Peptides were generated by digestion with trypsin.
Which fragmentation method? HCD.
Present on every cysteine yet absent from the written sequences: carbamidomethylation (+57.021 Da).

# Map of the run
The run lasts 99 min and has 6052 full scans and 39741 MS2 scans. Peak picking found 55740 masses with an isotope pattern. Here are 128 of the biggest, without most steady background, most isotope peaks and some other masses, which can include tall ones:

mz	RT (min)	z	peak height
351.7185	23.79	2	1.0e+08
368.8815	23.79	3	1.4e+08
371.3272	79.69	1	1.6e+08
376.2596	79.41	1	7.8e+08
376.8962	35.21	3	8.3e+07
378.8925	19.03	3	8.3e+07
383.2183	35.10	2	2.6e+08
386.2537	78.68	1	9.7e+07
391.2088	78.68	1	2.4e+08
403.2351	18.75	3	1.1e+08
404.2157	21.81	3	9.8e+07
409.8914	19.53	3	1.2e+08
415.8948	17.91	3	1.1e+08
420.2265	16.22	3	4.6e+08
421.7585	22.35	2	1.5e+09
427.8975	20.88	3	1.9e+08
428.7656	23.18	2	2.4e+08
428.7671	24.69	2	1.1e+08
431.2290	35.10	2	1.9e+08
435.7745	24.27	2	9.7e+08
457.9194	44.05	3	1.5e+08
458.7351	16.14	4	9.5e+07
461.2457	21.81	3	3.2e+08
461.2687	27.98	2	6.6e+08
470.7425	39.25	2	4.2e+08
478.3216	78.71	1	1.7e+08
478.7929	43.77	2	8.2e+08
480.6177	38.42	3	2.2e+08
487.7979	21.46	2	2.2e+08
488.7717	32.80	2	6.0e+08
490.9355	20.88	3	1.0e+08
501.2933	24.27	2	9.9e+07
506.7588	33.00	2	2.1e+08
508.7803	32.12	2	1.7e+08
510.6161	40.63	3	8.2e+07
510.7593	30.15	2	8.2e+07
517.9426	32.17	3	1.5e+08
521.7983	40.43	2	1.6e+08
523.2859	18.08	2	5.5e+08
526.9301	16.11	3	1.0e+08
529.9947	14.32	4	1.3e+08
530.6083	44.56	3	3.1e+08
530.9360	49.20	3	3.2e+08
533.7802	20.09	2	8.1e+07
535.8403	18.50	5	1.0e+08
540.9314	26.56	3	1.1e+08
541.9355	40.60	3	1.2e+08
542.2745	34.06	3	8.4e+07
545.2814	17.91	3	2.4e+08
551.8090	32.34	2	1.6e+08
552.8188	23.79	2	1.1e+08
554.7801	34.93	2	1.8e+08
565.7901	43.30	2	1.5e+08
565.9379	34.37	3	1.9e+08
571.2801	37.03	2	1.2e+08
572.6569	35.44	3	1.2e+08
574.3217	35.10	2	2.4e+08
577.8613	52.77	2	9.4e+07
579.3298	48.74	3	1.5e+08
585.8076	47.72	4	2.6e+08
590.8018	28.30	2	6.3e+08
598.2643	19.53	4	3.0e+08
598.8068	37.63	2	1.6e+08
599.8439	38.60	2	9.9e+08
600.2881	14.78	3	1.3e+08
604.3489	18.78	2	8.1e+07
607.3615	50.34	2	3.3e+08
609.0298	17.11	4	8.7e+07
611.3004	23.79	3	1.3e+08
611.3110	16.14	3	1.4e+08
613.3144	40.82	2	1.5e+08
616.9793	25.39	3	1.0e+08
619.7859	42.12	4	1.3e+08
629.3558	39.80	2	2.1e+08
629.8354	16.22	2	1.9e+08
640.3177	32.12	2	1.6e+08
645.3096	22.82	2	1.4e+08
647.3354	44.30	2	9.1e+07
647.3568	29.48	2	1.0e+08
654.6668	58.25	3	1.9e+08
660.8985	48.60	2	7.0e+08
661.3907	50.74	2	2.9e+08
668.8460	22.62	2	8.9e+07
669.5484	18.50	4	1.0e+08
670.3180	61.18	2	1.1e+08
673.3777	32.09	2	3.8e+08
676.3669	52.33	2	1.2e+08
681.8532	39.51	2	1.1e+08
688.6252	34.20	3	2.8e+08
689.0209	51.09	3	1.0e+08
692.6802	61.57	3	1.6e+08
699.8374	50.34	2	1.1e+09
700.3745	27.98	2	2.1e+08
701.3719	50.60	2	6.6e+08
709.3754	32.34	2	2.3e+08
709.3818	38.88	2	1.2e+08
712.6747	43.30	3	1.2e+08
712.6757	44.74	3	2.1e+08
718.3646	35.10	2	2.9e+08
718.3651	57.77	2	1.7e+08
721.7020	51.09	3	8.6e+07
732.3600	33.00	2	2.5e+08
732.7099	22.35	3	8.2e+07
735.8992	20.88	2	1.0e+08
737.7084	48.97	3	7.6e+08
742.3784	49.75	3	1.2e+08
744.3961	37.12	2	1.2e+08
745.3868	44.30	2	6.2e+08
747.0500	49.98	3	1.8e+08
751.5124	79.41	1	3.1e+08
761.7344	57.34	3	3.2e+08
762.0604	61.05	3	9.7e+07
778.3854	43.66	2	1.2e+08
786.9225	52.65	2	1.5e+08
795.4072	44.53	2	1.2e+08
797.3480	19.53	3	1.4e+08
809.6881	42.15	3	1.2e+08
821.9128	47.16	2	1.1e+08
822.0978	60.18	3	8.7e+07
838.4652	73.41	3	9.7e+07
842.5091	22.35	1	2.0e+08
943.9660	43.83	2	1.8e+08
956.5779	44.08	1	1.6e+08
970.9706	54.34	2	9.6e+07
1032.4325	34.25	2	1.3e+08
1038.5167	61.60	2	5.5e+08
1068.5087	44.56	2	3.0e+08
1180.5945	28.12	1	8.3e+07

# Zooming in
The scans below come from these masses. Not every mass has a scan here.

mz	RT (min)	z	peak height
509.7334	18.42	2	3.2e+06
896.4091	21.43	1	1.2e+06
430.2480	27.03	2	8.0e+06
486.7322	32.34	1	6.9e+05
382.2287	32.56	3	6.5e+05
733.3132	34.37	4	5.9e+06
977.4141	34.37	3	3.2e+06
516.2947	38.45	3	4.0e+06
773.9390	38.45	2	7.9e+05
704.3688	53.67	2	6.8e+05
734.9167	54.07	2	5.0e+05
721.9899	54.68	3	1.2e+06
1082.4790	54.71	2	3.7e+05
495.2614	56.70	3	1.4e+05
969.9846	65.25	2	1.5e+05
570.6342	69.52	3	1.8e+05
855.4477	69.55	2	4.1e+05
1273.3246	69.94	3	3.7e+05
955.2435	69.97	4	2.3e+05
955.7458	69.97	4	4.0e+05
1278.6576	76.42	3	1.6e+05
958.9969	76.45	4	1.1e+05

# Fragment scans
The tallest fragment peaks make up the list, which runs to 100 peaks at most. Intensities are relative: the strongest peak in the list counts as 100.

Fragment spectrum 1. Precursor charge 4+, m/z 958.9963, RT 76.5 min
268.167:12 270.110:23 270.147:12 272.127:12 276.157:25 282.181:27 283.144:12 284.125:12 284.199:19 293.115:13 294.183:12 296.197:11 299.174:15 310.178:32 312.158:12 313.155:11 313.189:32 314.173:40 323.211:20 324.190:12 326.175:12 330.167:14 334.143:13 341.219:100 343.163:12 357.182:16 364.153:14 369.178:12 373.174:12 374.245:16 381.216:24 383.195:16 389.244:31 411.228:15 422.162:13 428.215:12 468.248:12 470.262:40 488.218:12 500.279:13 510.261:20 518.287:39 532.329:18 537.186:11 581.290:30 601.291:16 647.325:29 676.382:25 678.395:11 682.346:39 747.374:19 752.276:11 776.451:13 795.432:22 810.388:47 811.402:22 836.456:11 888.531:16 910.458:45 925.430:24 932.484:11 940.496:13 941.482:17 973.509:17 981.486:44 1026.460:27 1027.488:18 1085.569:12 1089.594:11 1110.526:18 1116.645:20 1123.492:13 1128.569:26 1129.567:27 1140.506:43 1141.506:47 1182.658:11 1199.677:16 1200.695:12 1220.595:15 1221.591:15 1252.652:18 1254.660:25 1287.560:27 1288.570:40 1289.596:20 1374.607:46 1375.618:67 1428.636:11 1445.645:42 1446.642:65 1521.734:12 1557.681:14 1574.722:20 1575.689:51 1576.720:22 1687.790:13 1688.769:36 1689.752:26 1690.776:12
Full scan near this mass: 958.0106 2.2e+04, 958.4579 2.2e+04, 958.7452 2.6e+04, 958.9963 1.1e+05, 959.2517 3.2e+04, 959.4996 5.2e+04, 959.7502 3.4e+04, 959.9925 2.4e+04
Leading candidate: LQAFTDAYAELTPALSGLHVLVETYFADLTAEAYK via the M+1 peak
Confidence: 90%
Ions assigned: 270.15 TPA internal | 272.13 AEA internal | 282.18 PAL internal | 310.18 y2 | 312.16 VET-18 internal | 313.19 b3 | 314.17 AEL internal | 330.17 VET internal | 334.14 FAD internal | 364.15 FTD internal | 373.17 TAEA internal | 381.22 y3 | 510.26 y4 | 682.35 y6 | 747.37 b7 | 795.43 y7 | 910.46 y8 | 981.49 b9 | 1110.53 b10 | 1128.57 y10 | 1129.57 y10+i | 1254.66 y23^2 | 1521.73 y13

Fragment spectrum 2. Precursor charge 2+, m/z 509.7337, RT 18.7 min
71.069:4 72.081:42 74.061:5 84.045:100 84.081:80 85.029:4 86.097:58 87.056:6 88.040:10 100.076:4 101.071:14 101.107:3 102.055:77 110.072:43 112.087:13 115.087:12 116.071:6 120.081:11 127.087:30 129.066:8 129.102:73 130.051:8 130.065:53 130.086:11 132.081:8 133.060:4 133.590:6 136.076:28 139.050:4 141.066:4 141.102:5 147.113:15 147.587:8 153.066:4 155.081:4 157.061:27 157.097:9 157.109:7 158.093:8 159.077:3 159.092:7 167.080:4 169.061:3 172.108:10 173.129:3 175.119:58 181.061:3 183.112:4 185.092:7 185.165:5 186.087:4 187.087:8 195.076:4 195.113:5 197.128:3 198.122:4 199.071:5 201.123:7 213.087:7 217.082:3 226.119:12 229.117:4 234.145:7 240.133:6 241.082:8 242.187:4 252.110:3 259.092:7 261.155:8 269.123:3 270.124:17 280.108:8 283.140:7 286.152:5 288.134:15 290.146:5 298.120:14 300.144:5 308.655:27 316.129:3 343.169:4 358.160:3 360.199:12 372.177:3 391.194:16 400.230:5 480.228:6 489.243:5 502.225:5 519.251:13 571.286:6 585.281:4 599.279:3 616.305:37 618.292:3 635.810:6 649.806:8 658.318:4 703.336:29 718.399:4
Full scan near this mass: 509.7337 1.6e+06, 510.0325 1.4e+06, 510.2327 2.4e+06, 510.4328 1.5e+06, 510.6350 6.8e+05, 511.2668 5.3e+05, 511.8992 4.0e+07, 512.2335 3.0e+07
Leading candidate: EWSPQTDR
Confidence: 99%
Ions assigned: 74.06 imm(T) | 84.05 imm(E-18) | 88.04 imm(D) | 101.07 imm(Q) | 102.06 a1 | 112.09 imm(R-17) | 157.11 y1-18 | 158.09 y1-17 | 159.09 imm(W) | 175.12 y1 | 288.13 a2 | 290.15 y2 | 298.12 b2-18 | 300.14 y5-17^2 | 308.66 y5^2 | 316.13 b2 | 343.17 y6-18^2 | 391.19 y3 | 502.23 y4-17 | 519.25 y4 | 599.28 y5-17 | 616.31 y5 | 703.34 y6

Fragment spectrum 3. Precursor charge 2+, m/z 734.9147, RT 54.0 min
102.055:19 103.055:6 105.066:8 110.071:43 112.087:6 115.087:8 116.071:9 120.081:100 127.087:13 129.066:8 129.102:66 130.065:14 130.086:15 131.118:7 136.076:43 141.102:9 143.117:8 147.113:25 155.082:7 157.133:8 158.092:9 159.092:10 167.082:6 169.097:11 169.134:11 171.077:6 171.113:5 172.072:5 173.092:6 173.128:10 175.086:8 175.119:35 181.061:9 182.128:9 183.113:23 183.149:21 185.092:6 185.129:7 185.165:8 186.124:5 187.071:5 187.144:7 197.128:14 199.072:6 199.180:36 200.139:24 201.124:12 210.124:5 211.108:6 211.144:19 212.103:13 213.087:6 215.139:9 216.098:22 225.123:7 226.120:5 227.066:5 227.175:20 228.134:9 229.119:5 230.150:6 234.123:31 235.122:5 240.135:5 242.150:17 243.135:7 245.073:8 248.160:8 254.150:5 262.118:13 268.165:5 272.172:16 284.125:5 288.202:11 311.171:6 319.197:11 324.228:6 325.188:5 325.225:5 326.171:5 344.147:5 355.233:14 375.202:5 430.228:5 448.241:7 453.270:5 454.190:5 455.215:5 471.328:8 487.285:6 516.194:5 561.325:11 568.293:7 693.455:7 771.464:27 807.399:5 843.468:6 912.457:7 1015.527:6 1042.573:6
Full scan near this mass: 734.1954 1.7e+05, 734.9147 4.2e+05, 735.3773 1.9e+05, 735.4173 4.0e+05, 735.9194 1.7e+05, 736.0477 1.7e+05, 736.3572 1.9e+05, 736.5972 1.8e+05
Leading candidate: LLQVEDPLLEATK
Confidence: 99%
Ions assigned: 102.06 imm(E) | 129.10 y1-18 | 130.09 y1-17 | 147.11 y1 | 199.18 a2 | 227.18 b2 | 230.15 y2-18 | 248.16 y2 | 319.20 y3 | 355.23 b3 | 430.23 y4-18 | 448.24 y4 | 561.33 y5 | 771.46 y7 | 1015.53 y9

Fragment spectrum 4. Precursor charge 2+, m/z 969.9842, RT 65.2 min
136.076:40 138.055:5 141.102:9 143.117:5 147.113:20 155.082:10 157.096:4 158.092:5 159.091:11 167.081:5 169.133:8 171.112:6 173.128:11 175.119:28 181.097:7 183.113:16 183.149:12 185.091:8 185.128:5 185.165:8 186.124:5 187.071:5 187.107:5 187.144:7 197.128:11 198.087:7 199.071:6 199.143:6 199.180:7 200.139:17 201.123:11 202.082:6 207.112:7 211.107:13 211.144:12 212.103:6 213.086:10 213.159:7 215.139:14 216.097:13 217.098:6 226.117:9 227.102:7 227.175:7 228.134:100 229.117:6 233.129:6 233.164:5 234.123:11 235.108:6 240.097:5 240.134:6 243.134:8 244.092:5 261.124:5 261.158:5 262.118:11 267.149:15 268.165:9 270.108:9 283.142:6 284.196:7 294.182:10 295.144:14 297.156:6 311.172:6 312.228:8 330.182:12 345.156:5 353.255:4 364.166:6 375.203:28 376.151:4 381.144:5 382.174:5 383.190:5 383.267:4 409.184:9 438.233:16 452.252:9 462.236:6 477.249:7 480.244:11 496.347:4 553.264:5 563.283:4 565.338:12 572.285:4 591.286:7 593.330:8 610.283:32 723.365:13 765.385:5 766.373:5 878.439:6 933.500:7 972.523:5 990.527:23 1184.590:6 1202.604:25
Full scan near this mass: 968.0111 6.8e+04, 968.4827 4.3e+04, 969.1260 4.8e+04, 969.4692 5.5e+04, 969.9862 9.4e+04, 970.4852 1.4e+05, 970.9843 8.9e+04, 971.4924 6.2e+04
Leading candidate: LNFFSQPDGPLIGN[Deamidated]GSFK
Confidence: 70%
Close rivals: LNFFSQPDGPLLGN[Deamidated]GSFK (prob. 25%)
The sequence fits with Ile and with Leu.
Ions assigned (first sequence): 147.11 y1 | 200.14 a2 | 211.11 b2-17 | 228.13 b2 | 268.17 GPL internal | 270.11 PDG internal | 284.20 LIG internal | 294.18 y2 | 364.17 FFS-18 internal | 375.20 b3 | 382.17 FFS internal | 383.19 DGPL internal | 409.18 NFF internal | 438.23 y4 | 480.24 PDGPL internal | 553.26 y5 | 591.29 b5-18 | 593.33 PDGPLI internal | 610.28 y6 | 723.37 y7 | 933.50 y9 | 972.52 y10-18 | 990.53 y10 | 1184.59 y12-18 | 1202.60 y12

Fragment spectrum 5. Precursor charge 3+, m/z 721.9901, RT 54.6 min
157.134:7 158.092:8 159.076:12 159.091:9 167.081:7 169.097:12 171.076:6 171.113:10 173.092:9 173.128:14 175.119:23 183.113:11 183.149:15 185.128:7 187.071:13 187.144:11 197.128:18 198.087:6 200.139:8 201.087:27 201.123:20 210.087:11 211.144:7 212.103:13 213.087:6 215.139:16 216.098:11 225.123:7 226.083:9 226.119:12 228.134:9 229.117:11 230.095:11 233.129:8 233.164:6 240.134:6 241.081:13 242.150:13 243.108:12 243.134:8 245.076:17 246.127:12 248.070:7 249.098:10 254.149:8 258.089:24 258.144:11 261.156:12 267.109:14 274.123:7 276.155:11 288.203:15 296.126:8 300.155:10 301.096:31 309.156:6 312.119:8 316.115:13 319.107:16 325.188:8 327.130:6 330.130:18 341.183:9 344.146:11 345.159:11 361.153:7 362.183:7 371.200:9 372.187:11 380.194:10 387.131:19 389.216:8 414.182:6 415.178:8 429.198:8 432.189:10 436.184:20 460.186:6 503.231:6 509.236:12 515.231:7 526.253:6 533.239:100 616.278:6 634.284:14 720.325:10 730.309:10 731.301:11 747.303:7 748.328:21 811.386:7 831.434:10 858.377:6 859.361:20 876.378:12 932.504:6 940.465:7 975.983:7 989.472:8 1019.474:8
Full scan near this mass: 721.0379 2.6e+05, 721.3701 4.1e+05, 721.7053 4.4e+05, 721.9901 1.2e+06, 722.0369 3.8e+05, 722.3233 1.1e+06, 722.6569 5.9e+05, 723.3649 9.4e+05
Leading candidate: ASCLADEVAEEIQNTPCEK
Confidence: 99%
Ions assigned: 159.08 b2 | 210.09 y3-17^2 | 258.14 y2-18 | 276.16 y2 | 300.16 LAD internal | 301.10 b3-18 | 312.12 AEE-18 internal | 316.12 ADE internal | 319.11 b3 | 330.13 AEE internal | 344.15 DEV internal | 345.16 CLA internal | 361.15 SCL internal | 387.13 PCE internal | 414.18 b4-18 | 429.20 LADE internal | 432.19 b4 | 436.18 y3 | 460.19 CLAD internal | 503.23 b5 | 515.23 y4-18 | 533.24 y4 | 616.28 y5-18 | 634.28 y5 | 730.31 y6-18 | 731.30 y6-17 | 747.30 b7 | 748.33 y6 | 858.38 y7-18 | 859.36 y7-17 | 876.38 y7 | 989.47 y8

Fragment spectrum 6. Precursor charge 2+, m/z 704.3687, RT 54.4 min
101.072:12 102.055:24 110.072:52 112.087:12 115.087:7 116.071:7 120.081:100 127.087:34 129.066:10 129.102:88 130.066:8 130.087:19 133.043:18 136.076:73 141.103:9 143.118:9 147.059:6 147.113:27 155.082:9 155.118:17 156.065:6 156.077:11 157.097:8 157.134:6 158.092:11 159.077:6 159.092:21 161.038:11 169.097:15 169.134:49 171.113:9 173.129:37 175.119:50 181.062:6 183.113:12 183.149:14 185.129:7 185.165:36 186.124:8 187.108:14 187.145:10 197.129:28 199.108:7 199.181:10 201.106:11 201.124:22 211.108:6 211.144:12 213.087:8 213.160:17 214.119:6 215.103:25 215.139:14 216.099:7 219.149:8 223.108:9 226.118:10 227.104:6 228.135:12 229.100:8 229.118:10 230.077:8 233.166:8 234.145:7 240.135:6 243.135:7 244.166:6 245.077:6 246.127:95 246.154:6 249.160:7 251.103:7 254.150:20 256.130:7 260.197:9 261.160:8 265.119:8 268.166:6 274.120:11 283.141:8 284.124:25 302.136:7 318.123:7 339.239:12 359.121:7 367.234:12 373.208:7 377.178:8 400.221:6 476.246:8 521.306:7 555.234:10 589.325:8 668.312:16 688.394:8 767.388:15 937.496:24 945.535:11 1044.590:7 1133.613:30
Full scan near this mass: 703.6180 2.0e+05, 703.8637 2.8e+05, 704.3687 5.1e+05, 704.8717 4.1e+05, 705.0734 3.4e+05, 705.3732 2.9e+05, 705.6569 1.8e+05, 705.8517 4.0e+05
Leading candidate: CIPVGLVIGYCR via the M+1 peak
Confidence: 85%
Ions assigned: 112.09 imm(R-17) | 133.04 a1 | 136.08 imm(Y) | 158.09 y1-17 | 175.12 y1 | 246.13 a2 | 254.15 PVG internal | 274.12 b2 | 318.12 y2-17 | 367.23 IPVG internal | 555.23 y4 | 668.31 y5 | 767.39 y6 | 937.50 y8 | 1133.61 y10

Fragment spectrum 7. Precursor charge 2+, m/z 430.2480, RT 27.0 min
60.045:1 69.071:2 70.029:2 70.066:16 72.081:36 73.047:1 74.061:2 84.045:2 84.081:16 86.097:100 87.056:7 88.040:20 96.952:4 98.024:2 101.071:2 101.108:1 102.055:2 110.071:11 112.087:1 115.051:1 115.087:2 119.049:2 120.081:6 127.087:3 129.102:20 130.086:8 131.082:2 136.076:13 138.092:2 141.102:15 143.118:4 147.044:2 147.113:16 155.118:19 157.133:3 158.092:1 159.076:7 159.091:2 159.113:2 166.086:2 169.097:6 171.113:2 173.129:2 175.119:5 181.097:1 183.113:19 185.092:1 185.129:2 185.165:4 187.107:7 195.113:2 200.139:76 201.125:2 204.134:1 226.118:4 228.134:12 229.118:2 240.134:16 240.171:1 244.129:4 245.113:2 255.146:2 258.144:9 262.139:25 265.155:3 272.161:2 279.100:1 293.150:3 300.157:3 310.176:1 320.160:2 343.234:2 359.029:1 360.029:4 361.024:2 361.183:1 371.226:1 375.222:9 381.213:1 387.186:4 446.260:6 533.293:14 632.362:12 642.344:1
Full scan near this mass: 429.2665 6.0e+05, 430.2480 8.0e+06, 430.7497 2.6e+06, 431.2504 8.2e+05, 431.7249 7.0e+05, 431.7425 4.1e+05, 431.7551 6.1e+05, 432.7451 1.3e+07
Leading candidate: NIVSALDK
Confidence: 99%
Ions assigned: 60.05 imm(S) | 72.08 imm(V) | 84.08 imm(K-17) | 86.10 imm(L/I) | 87.06 a1 | 88.04 imm(D) | 101.11 imm(K) | 129.10 y1-18 | 130.09 y1-17 | 131.08 SA-28 internal | 147.11 y1 | 157.13 AL-28 internal | 159.08 SA internal | 159.11 VS-28 internal | 169.10 VS-18 internal | 185.13 AL internal | 187.11 VS internal | 200.14 a2 | 201.13 LD-28 internal | 228.13 b2 | 229.12 LD internal | 244.13 y2-18 | 245.11 y2-17 | 258.14 y5-18^2 | 262.14 y2 | 272.16 SAL internal | 300.16 ALD internal | 310.18 b3-17 | 371.23 IVSA internal | 375.22 y3 | 387.19 SALD internal | 446.26 y4 | 533.29 y5 | 632.36 y6

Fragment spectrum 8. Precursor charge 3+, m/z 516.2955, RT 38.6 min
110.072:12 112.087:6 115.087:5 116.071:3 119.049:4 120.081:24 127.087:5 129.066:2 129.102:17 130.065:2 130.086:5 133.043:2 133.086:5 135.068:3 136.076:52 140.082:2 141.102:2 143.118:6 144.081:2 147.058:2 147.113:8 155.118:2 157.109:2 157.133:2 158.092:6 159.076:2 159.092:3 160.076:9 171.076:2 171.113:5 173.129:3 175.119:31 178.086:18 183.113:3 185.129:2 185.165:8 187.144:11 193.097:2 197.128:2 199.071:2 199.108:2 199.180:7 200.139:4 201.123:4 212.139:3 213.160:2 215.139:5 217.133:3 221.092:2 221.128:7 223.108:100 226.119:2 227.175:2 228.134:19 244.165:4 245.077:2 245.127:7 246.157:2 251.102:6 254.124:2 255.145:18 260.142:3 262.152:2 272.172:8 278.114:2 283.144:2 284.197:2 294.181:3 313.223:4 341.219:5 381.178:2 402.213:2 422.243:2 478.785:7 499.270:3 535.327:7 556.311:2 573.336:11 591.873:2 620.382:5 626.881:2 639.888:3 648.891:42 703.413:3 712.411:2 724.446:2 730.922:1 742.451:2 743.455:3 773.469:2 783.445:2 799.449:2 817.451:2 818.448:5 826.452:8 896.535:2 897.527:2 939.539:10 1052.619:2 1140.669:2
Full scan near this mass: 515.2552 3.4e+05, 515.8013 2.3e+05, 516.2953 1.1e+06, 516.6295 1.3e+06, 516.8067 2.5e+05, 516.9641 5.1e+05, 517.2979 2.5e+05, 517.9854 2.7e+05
Leading candidate: SYGGLILNRPTLSR
Confidence: 99%
Ions assigned: 112.09 imm(R-17) | 136.08 imm(Y) | 143.12 GL-28 internal | 157.11 y1-18 | 158.09 y1-17 | 171.11 GL internal | 173.13 LS-28 internal | 175.12 y1 | 183.11 LS-18 internal | 187.14 TL-28 internal | 193.10 YG-28 internal | 197.13 TL-18 internal | 199.11 PT internal | 199.18 LI-28 internal | 200.14 LN-28 internal | 201.12 LS internal | 215.14 TL internal | 221.09 YG internal | 223.11 a2 | 227.18 LI internal | 228.13 LN internal | 245.13 y2-17 | 251.10 b2 | 262.15 y2 | 278.11 YGG internal | 284.20 GLI internal | 341.22 ILN internal | 422.24 y7^2 | 478.79 y8^2 | 535.33 y9^2 | 556.31 y5-17 | 573.34 y5 | 591.87 y10^2 | 620.38 y11^2 | 639.89 y12-18^2 | 648.89 y12^2 | 712.41 y6-17 | 818.45 b8 | 826.45 y7-17 | 939.54 y8-17 | 1052.62 y9-17

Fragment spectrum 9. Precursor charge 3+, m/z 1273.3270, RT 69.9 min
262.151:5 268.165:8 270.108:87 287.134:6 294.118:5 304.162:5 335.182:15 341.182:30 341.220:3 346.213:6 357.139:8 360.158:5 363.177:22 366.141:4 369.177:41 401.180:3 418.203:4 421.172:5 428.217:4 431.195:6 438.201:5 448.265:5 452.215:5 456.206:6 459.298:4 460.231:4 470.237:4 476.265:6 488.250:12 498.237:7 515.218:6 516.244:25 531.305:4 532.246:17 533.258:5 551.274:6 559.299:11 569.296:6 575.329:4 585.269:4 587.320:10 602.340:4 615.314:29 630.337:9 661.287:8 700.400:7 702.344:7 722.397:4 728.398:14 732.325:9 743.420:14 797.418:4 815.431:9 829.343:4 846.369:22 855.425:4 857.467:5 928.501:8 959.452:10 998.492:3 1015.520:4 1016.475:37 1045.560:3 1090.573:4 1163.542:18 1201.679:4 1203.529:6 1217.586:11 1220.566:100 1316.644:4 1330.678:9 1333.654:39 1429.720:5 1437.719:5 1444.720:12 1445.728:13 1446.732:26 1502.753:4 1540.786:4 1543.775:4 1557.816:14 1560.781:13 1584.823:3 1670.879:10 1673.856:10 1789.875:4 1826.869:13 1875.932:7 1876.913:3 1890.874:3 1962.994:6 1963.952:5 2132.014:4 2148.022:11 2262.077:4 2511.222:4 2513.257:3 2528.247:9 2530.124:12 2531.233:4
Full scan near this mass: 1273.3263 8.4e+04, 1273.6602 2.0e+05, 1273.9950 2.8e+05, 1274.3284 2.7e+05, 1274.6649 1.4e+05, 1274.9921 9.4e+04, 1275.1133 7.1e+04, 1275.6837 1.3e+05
Leading candidate: LSPGDVFVIPAGHPVAINASSDLNLIGFGINAENNER
Confidence: 99%
Ions assigned: 268.17 PVA internal | 270.11 PGD internal | 287.13 y2-17 | 304.16 y2 | 341.22 LNL internal | 346.21 VFV internal | 357.14 SPGD internal | 363.18 PAGH internal | 369.18 PGDV internal | 401.18 y3-17 | 418.20 y3 | 428.22 INAE internal | 452.22 b5-18 | 459.30 VFVI internal | 460.23 PAGHP internal | 515.22 y4-17 | 516.24 PGDVF internal | 532.25 y4 | 551.27 b6-18 | 559.30 PAGHPV internal | 569.30 b6 | 615.31 PGDVFV internal | 661.29 y5 | 732.33 y6 | 797.42 b8-18 | 815.43 b8 | 829.34 y7-17 | 846.37 y7 | 928.50 b9 | 959.45 y8 | 1015.52 b21^2 | 1016.48 y9 | 1163.54 y10 | 1203.53 y11-17 | 1220.57 y11 | 1333.65 y12 | 1429.72 y13-17 | 1445.73 y28^2 | 1446.73 y13 | 1557.82 b16 | 1560.78 y14 | 1673.86 y15 | 1875.93 y17 | 2148.02 y20 | 2511.22 y24-17 | 2528.25 y24

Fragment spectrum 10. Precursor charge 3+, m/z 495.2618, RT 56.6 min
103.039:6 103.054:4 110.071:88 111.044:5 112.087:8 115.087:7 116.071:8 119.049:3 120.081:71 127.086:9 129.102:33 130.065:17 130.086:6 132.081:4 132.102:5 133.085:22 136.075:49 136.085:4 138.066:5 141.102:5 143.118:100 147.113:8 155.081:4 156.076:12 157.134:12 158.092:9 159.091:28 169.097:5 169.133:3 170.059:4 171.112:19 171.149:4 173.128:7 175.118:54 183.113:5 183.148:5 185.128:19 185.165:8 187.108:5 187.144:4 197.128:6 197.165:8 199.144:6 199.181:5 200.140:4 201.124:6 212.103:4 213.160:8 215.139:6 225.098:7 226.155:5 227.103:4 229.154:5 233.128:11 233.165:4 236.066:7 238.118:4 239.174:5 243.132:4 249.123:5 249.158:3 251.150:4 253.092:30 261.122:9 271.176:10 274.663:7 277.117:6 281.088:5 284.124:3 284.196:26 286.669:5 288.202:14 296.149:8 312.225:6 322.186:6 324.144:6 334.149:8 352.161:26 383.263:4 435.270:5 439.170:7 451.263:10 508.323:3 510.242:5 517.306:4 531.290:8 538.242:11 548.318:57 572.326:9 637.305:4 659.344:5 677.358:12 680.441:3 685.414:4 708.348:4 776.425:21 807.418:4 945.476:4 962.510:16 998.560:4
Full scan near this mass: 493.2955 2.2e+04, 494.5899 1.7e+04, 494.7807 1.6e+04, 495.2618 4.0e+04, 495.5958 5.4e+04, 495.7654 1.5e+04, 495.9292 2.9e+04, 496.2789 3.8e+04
Leading candidate: GLVDHWVEPYLR
Confidence: 99%
Ions assigned: 110.07 imm(H) | 112.09 imm(R-17) | 136.08 imm(Y) | 143.12 a2 | 158.09 y1-17 | 159.09 imm(W) | 171.11 b2 | 175.12 y1 | 185.17 LV-28 internal | 213.16 LV internal | 225.10 DH-28 internal | 227.10 EP internal | 233.13 PY-28 internal | 253.09 DH internal | 261.12 PY internal | 271.18 y2-17 | 274.66 y4^2 | 288.20 y2 | 296.15 HW-28 internal | 324.14 HW internal | 352.16 VDH internal | 439.17 DHW internal | 451.26 y3 | 531.29 y4-17 | 538.24 VDHW internal | 548.32 y4 | 659.34 y5-18 | 677.36 y5 | 708.35 b6 | 776.43 y6 | 807.42 b7 | 945.48 y7-17 | 962.51 y7

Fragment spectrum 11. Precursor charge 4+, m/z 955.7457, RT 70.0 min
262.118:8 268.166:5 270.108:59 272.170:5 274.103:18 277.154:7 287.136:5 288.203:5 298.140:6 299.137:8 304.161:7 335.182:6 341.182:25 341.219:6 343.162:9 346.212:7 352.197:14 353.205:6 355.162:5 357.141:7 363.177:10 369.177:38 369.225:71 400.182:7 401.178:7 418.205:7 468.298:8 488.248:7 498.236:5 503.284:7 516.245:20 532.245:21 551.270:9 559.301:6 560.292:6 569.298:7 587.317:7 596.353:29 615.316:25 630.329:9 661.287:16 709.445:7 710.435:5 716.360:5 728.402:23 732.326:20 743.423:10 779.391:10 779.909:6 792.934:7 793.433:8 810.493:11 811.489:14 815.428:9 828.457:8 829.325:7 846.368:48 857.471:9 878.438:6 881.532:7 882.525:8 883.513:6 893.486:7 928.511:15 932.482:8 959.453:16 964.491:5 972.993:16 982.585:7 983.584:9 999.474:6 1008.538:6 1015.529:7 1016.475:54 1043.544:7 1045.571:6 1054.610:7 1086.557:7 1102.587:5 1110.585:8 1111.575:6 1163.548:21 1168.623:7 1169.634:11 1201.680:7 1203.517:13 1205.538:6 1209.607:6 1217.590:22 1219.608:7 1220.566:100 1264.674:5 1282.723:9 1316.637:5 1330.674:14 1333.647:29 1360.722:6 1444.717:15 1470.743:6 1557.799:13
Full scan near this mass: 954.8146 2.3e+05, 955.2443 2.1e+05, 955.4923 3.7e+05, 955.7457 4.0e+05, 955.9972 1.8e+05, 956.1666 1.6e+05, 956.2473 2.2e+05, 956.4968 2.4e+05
Leading candidate: LSPGDVFVIPAGHPVAINASSDLNLIGFGINAENNER via the M+2 peak
Confidence: 85%
Ions assigned: 262.12 GFG internal | 268.17 PVA internal | 270.11 PGD internal | 287.14 y2-17 | 304.16 y2 | 341.22 LNL internal | 343.16 DLN internal | 346.21 VFV internal | 357.14 SPGD internal | 363.18 PAGH internal | 369.18 PGDV internal | 401.18 y3-17 | 418.21 y3 | 516.25 PGDVF internal | 532.25 y4 | 559.30 PAGHPV internal | 569.30 b6 | 615.32 PGDVFV internal | 661.29 y5 | 716.36 b7 | 732.33 y6 | 815.43 b8 | 846.37 y7 | 928.51 b9 | 959.45 y8 | 1015.53 b21^2 | 1016.48 y9 | 1163.55 y10 | 1220.57 y11 | 1333.65 y12

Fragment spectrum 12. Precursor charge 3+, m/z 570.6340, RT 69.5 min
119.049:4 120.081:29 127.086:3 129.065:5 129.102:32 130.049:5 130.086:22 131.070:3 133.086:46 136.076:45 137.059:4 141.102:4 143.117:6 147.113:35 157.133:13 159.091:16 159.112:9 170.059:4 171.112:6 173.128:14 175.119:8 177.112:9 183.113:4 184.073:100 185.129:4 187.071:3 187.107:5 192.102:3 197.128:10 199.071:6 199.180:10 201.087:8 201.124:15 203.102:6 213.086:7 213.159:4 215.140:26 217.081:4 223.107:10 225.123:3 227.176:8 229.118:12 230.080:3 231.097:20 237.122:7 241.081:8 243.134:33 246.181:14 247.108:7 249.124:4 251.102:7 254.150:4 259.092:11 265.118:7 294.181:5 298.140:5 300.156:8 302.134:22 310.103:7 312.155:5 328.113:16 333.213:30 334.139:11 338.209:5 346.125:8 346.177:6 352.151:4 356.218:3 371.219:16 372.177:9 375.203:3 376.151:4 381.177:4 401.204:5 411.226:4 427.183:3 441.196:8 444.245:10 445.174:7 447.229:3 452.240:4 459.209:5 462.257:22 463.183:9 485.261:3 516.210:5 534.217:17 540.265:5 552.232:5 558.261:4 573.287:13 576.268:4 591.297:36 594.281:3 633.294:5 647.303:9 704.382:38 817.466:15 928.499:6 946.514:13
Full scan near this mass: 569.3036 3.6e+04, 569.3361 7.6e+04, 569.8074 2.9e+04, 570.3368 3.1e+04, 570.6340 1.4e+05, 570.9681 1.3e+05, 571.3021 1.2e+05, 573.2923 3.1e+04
Leading candidate: LSYTEAVEILEESVK
Confidence: 99%
Ions assigned: 129.10 y1-18 | 130.09 y1-17 | 136.08 imm(Y) | 147.11 y1 | 173.13 a2 | 183.11 b2-18 | 201.12 b2 | 246.18 y2 | 300.16 EAV internal | 302.13 TEA internal | 328.11 EES-18 internal | 333.21 y3 | 334.14 SYT-18 internal | 338.21 EIL-18 internal | 346.13 EES internal | 346.18 b3-18 | 352.15 SYT internal | 356.22 EIL internal | 372.18 LEE internal | 401.20 TEAV internal | 444.25 y4-18 | 447.23 b4-18 | 459.21 LEES internal | 462.26 y4 | 485.26 EILE internal | 573.29 y5-18 | 576.27 b5-18 | 591.30 y5 | 594.28 b5 | 647.30 b6-18 | 704.38 y6 | 817.47 y7 | 928.50 y8-18 | 946.51 y8

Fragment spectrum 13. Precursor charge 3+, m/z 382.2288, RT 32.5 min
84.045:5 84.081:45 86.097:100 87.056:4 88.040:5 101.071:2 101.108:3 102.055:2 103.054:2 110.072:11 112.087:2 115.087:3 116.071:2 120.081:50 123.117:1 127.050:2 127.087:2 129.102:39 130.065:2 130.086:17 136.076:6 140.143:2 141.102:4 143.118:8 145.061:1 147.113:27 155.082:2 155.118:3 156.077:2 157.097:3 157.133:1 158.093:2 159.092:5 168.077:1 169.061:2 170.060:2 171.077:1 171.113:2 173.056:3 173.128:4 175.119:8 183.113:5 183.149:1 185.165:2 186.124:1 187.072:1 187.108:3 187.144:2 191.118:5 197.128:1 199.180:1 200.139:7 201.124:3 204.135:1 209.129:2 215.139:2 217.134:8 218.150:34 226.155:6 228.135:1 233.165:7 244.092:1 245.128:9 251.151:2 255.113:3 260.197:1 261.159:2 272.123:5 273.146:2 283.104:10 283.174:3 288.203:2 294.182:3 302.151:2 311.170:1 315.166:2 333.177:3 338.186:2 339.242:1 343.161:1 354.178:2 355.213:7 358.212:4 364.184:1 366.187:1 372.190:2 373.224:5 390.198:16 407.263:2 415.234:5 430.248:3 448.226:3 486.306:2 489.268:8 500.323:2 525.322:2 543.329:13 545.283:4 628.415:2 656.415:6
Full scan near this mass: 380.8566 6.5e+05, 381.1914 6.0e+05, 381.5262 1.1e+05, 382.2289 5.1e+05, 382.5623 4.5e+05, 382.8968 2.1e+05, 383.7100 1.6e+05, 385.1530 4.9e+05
Leading candidate: KPFLGLVGDAK
Confidence: 99%
Ions assigned: 84.08 imm(K-17) | 86.10 imm(L/I) | 88.04 imm(D) | 101.11 a1 | 120.08 imm(F) | 129.10 y1-18 | 130.09 y1-17 | 143.12 LG-28 internal | 145.06 GD-28 internal | 147.11 y1 | 157.10 VG internal | 171.11 LG internal | 173.06 GD internal | 187.07 DA internal | 200.14 y2-18 | 201.12 y2-17 | 209.13 b2-17 | 217.13 PF-28 internal | 218.15 y2 | 226.16 b2 | 233.17 FL-28 internal | 244.09 GDA internal | 245.13 PF internal | 261.16 FL internal | 272.12 VGD internal | 315.17 y3-18 | 333.18 y3 | 343.16 VGDA internal | 355.21 b3-18 | 358.21 PFL internal | 372.19 y4-18 | 373.22 b3 | 390.20 y4 | 415.23 PFLG internal | 486.31 b4 | 489.27 y5 | 525.32 b5-18 | 543.33 b5 | 628.42 a6 | 656.42 b6

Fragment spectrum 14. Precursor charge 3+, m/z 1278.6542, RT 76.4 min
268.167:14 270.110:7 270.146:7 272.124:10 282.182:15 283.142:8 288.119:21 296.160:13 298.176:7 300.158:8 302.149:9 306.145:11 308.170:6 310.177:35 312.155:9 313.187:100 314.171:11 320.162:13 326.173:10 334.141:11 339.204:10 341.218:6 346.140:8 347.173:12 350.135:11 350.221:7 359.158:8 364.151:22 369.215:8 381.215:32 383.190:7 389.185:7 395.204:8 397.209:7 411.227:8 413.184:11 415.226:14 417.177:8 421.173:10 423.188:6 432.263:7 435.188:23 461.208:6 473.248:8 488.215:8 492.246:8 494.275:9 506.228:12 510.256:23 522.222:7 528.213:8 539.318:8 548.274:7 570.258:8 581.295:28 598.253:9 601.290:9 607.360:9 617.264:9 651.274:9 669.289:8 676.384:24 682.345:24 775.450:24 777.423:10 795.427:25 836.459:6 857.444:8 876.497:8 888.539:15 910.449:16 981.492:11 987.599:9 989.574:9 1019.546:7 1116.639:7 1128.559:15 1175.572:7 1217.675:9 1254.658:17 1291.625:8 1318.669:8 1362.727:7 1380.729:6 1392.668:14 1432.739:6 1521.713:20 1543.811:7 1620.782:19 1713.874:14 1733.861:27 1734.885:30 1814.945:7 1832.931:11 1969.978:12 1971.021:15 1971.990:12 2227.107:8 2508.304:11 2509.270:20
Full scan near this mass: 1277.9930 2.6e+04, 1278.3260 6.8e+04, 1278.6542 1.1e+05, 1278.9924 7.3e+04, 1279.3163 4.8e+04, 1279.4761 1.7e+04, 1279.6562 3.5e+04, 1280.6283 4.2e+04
Leading candidate: LQAFTDAYAELTPALSGLHVLVETYFADLTAEAYK via the M+2 peak
Confidence: 98%
Ions assigned: 270.11 TDA-18 internal | 270.15 TPA internal | 272.12 AEA internal | 282.18 PAL internal | 288.12 TDA internal | 296.16 b3-17 | 300.16 ADL internal | 302.15 AFT-18 internal | 306.15 AYA internal | 308.17 GLH internal | 310.18 y2 | 313.19 b3 | 314.17 AEL internal | 320.16 AFT internal | 334.14 FAD internal | 346.14 FTD-18 internal | 347.17 QAF internal | 350.14 DAY internal | 350.22 LHV internal | 364.15 FTD internal | 369.22 PALS internal | 381.22 y3 | 395.20 SGLH internal | 421.17 DAYA internal | 435.19 AFTD internal | 492.25 y4-18 | 510.26 y4 | 539.32 PALSGL internal | 581.30 y5 | 682.35 y6 | 777.42 y7-18 | 795.43 y7 | 910.45 y8 | 981.49 y9 | 1128.56 y10 | 1254.66 y23^2 | 1291.63 y11 | 1392.67 y12 | 1521.71 y13 | 1620.78 y14 | 1733.86 y15 | 1832.93 y16 | 1969.98 y17 | 2508.30 y23

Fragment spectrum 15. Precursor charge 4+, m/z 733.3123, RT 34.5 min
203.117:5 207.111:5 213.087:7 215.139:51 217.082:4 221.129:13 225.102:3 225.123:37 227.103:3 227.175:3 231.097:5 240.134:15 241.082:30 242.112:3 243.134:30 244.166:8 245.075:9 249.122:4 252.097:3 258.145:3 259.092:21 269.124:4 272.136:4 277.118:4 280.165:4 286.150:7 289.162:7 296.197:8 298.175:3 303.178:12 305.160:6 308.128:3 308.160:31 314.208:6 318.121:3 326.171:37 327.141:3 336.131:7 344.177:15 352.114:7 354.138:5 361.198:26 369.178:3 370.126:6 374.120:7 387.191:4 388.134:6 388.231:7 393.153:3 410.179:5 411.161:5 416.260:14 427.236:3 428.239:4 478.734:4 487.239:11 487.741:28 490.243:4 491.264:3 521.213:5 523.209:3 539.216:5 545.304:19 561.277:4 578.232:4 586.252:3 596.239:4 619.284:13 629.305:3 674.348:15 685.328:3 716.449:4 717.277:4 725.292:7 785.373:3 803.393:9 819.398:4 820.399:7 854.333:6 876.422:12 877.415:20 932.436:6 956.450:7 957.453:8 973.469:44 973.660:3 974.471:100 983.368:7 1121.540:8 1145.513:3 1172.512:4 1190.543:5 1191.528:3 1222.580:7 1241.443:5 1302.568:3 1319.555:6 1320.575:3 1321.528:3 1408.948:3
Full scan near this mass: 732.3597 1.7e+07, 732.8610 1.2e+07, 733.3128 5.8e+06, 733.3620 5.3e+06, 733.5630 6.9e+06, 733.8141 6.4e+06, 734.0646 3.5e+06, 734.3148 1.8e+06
Leading candidate: ESHGQGEEEEELEKEEEEEEEIQR
Confidence: 99%
Ions assigned: 217.08 b2 | 286.15 y2-17 | 303.18 y2 | 336.13 b3-18 | 354.14 b3 | 393.15 b4-18 | 411.16 b4 | 416.26 y3 | 521.21 b5-18 | 539.22 b5 | 545.30 y4 | 578.23 b6-18 | 596.24 b6 | 674.35 y5 | 725.29 b7 | 785.37 y6-18 | 803.39 y6 | 854.33 b8 | 932.44 y7 | 983.37 b9 | 1172.51 y9-18 | 1241.44 b11 | 1319.56 y10
Further peaks fit a co-eluting peptide: ELTFPGSSQEVNR [z=2] - 243.13 b2 | 289.16 y2 | 388.23 y3 | 819.40 y7 | 876.42 y8 | 973.47 y9

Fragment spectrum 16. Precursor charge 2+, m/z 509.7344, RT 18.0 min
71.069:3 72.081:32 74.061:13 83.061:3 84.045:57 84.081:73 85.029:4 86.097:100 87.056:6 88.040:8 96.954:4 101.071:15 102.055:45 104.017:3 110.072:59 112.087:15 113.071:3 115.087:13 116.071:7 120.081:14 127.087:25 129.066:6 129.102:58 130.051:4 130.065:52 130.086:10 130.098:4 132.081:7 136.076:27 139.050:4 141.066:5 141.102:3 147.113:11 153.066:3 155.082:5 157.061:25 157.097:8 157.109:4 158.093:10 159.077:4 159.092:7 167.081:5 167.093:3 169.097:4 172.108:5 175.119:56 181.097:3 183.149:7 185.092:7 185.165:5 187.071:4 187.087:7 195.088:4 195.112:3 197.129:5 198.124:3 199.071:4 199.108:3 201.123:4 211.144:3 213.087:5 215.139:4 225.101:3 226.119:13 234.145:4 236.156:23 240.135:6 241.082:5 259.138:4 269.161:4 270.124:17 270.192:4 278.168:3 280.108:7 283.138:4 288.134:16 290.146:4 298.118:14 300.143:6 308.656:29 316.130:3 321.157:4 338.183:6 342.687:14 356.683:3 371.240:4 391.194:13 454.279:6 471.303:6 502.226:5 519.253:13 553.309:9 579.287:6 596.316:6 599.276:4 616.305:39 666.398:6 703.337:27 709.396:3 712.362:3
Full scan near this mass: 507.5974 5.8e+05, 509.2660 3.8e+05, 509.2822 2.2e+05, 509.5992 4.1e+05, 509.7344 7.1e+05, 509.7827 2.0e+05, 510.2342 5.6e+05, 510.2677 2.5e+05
The same precursor as scan 2. The peaks in common include scan 2's b2, y1, y2, y3, y4, y5, y5^2 and y6.
Leading candidate: EWSPQTDR
Confidence: 99%
Ions assigned: 74.06 imm(T) | 84.05 imm(E-18) | 88.04 imm(D) | 101.07 imm(Q) | 102.06 a1 | 112.09 imm(R-17) | 157.11 y1-18 | 158.09 y1-17 | 159.09 imm(W) | 175.12 y1 | 288.13 a2 | 290.15 y2 | 298.12 b2-18 | 300.14 y5-17^2 | 308.66 y5^2 | 316.13 b2 | 391.19 y3 | 502.23 y4-17 | 519.25 y4 | 599.28 y5-17 | 616.31 y5 | 703.34 y6

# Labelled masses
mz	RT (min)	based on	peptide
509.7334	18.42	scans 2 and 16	EWSPQTDR
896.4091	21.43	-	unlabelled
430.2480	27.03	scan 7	NIVSALDK
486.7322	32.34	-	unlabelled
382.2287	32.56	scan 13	KPFLGLVGDAK
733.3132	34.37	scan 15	ESHGQGEEEEELEKEEEEEEEIQR
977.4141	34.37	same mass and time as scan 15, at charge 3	ESHGQGEEEEELEKEEEEEEEIQR
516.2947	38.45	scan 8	SYGGLILNRPTLSR
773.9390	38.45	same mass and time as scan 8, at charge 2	SYGGLILNRPTLSR
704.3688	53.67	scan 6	CIPVGLVIGYCR via the M+1 peak
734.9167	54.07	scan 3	LLQVEDPLLEATK
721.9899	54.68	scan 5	ASCLADEVAEEIQNTPCEK
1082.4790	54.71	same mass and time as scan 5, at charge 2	ASCLADEVAEEIQNTPCEK
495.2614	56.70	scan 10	GLVDHWVEPYLR
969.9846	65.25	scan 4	LNFFSQPDGPLIGN[Deamidated]GSFK (I or L uncertain)
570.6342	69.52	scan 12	LSYTEAVEILEESVK
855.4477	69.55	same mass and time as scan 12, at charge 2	LSYTEAVEILEESVK
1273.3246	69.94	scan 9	LSPGDVFVIPAGHPVAINASSDLNLIGFGINAENNER
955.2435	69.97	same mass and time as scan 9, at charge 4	LSPGDVFVIPAGHPVAINASSDLNLIGFGINAENNER
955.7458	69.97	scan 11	LSPGDVFVIPAGHPVAINASSDLNLIGFGINAENNER via the M+2 peak
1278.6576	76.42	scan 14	LQAFTDAYAELTPALSGLHVLVETYFADLTAEAYK via the M+2 peak
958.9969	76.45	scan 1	LQAFTDAYAELTPALSGLHVLVETYFADLTAEAYK via the M+1 peak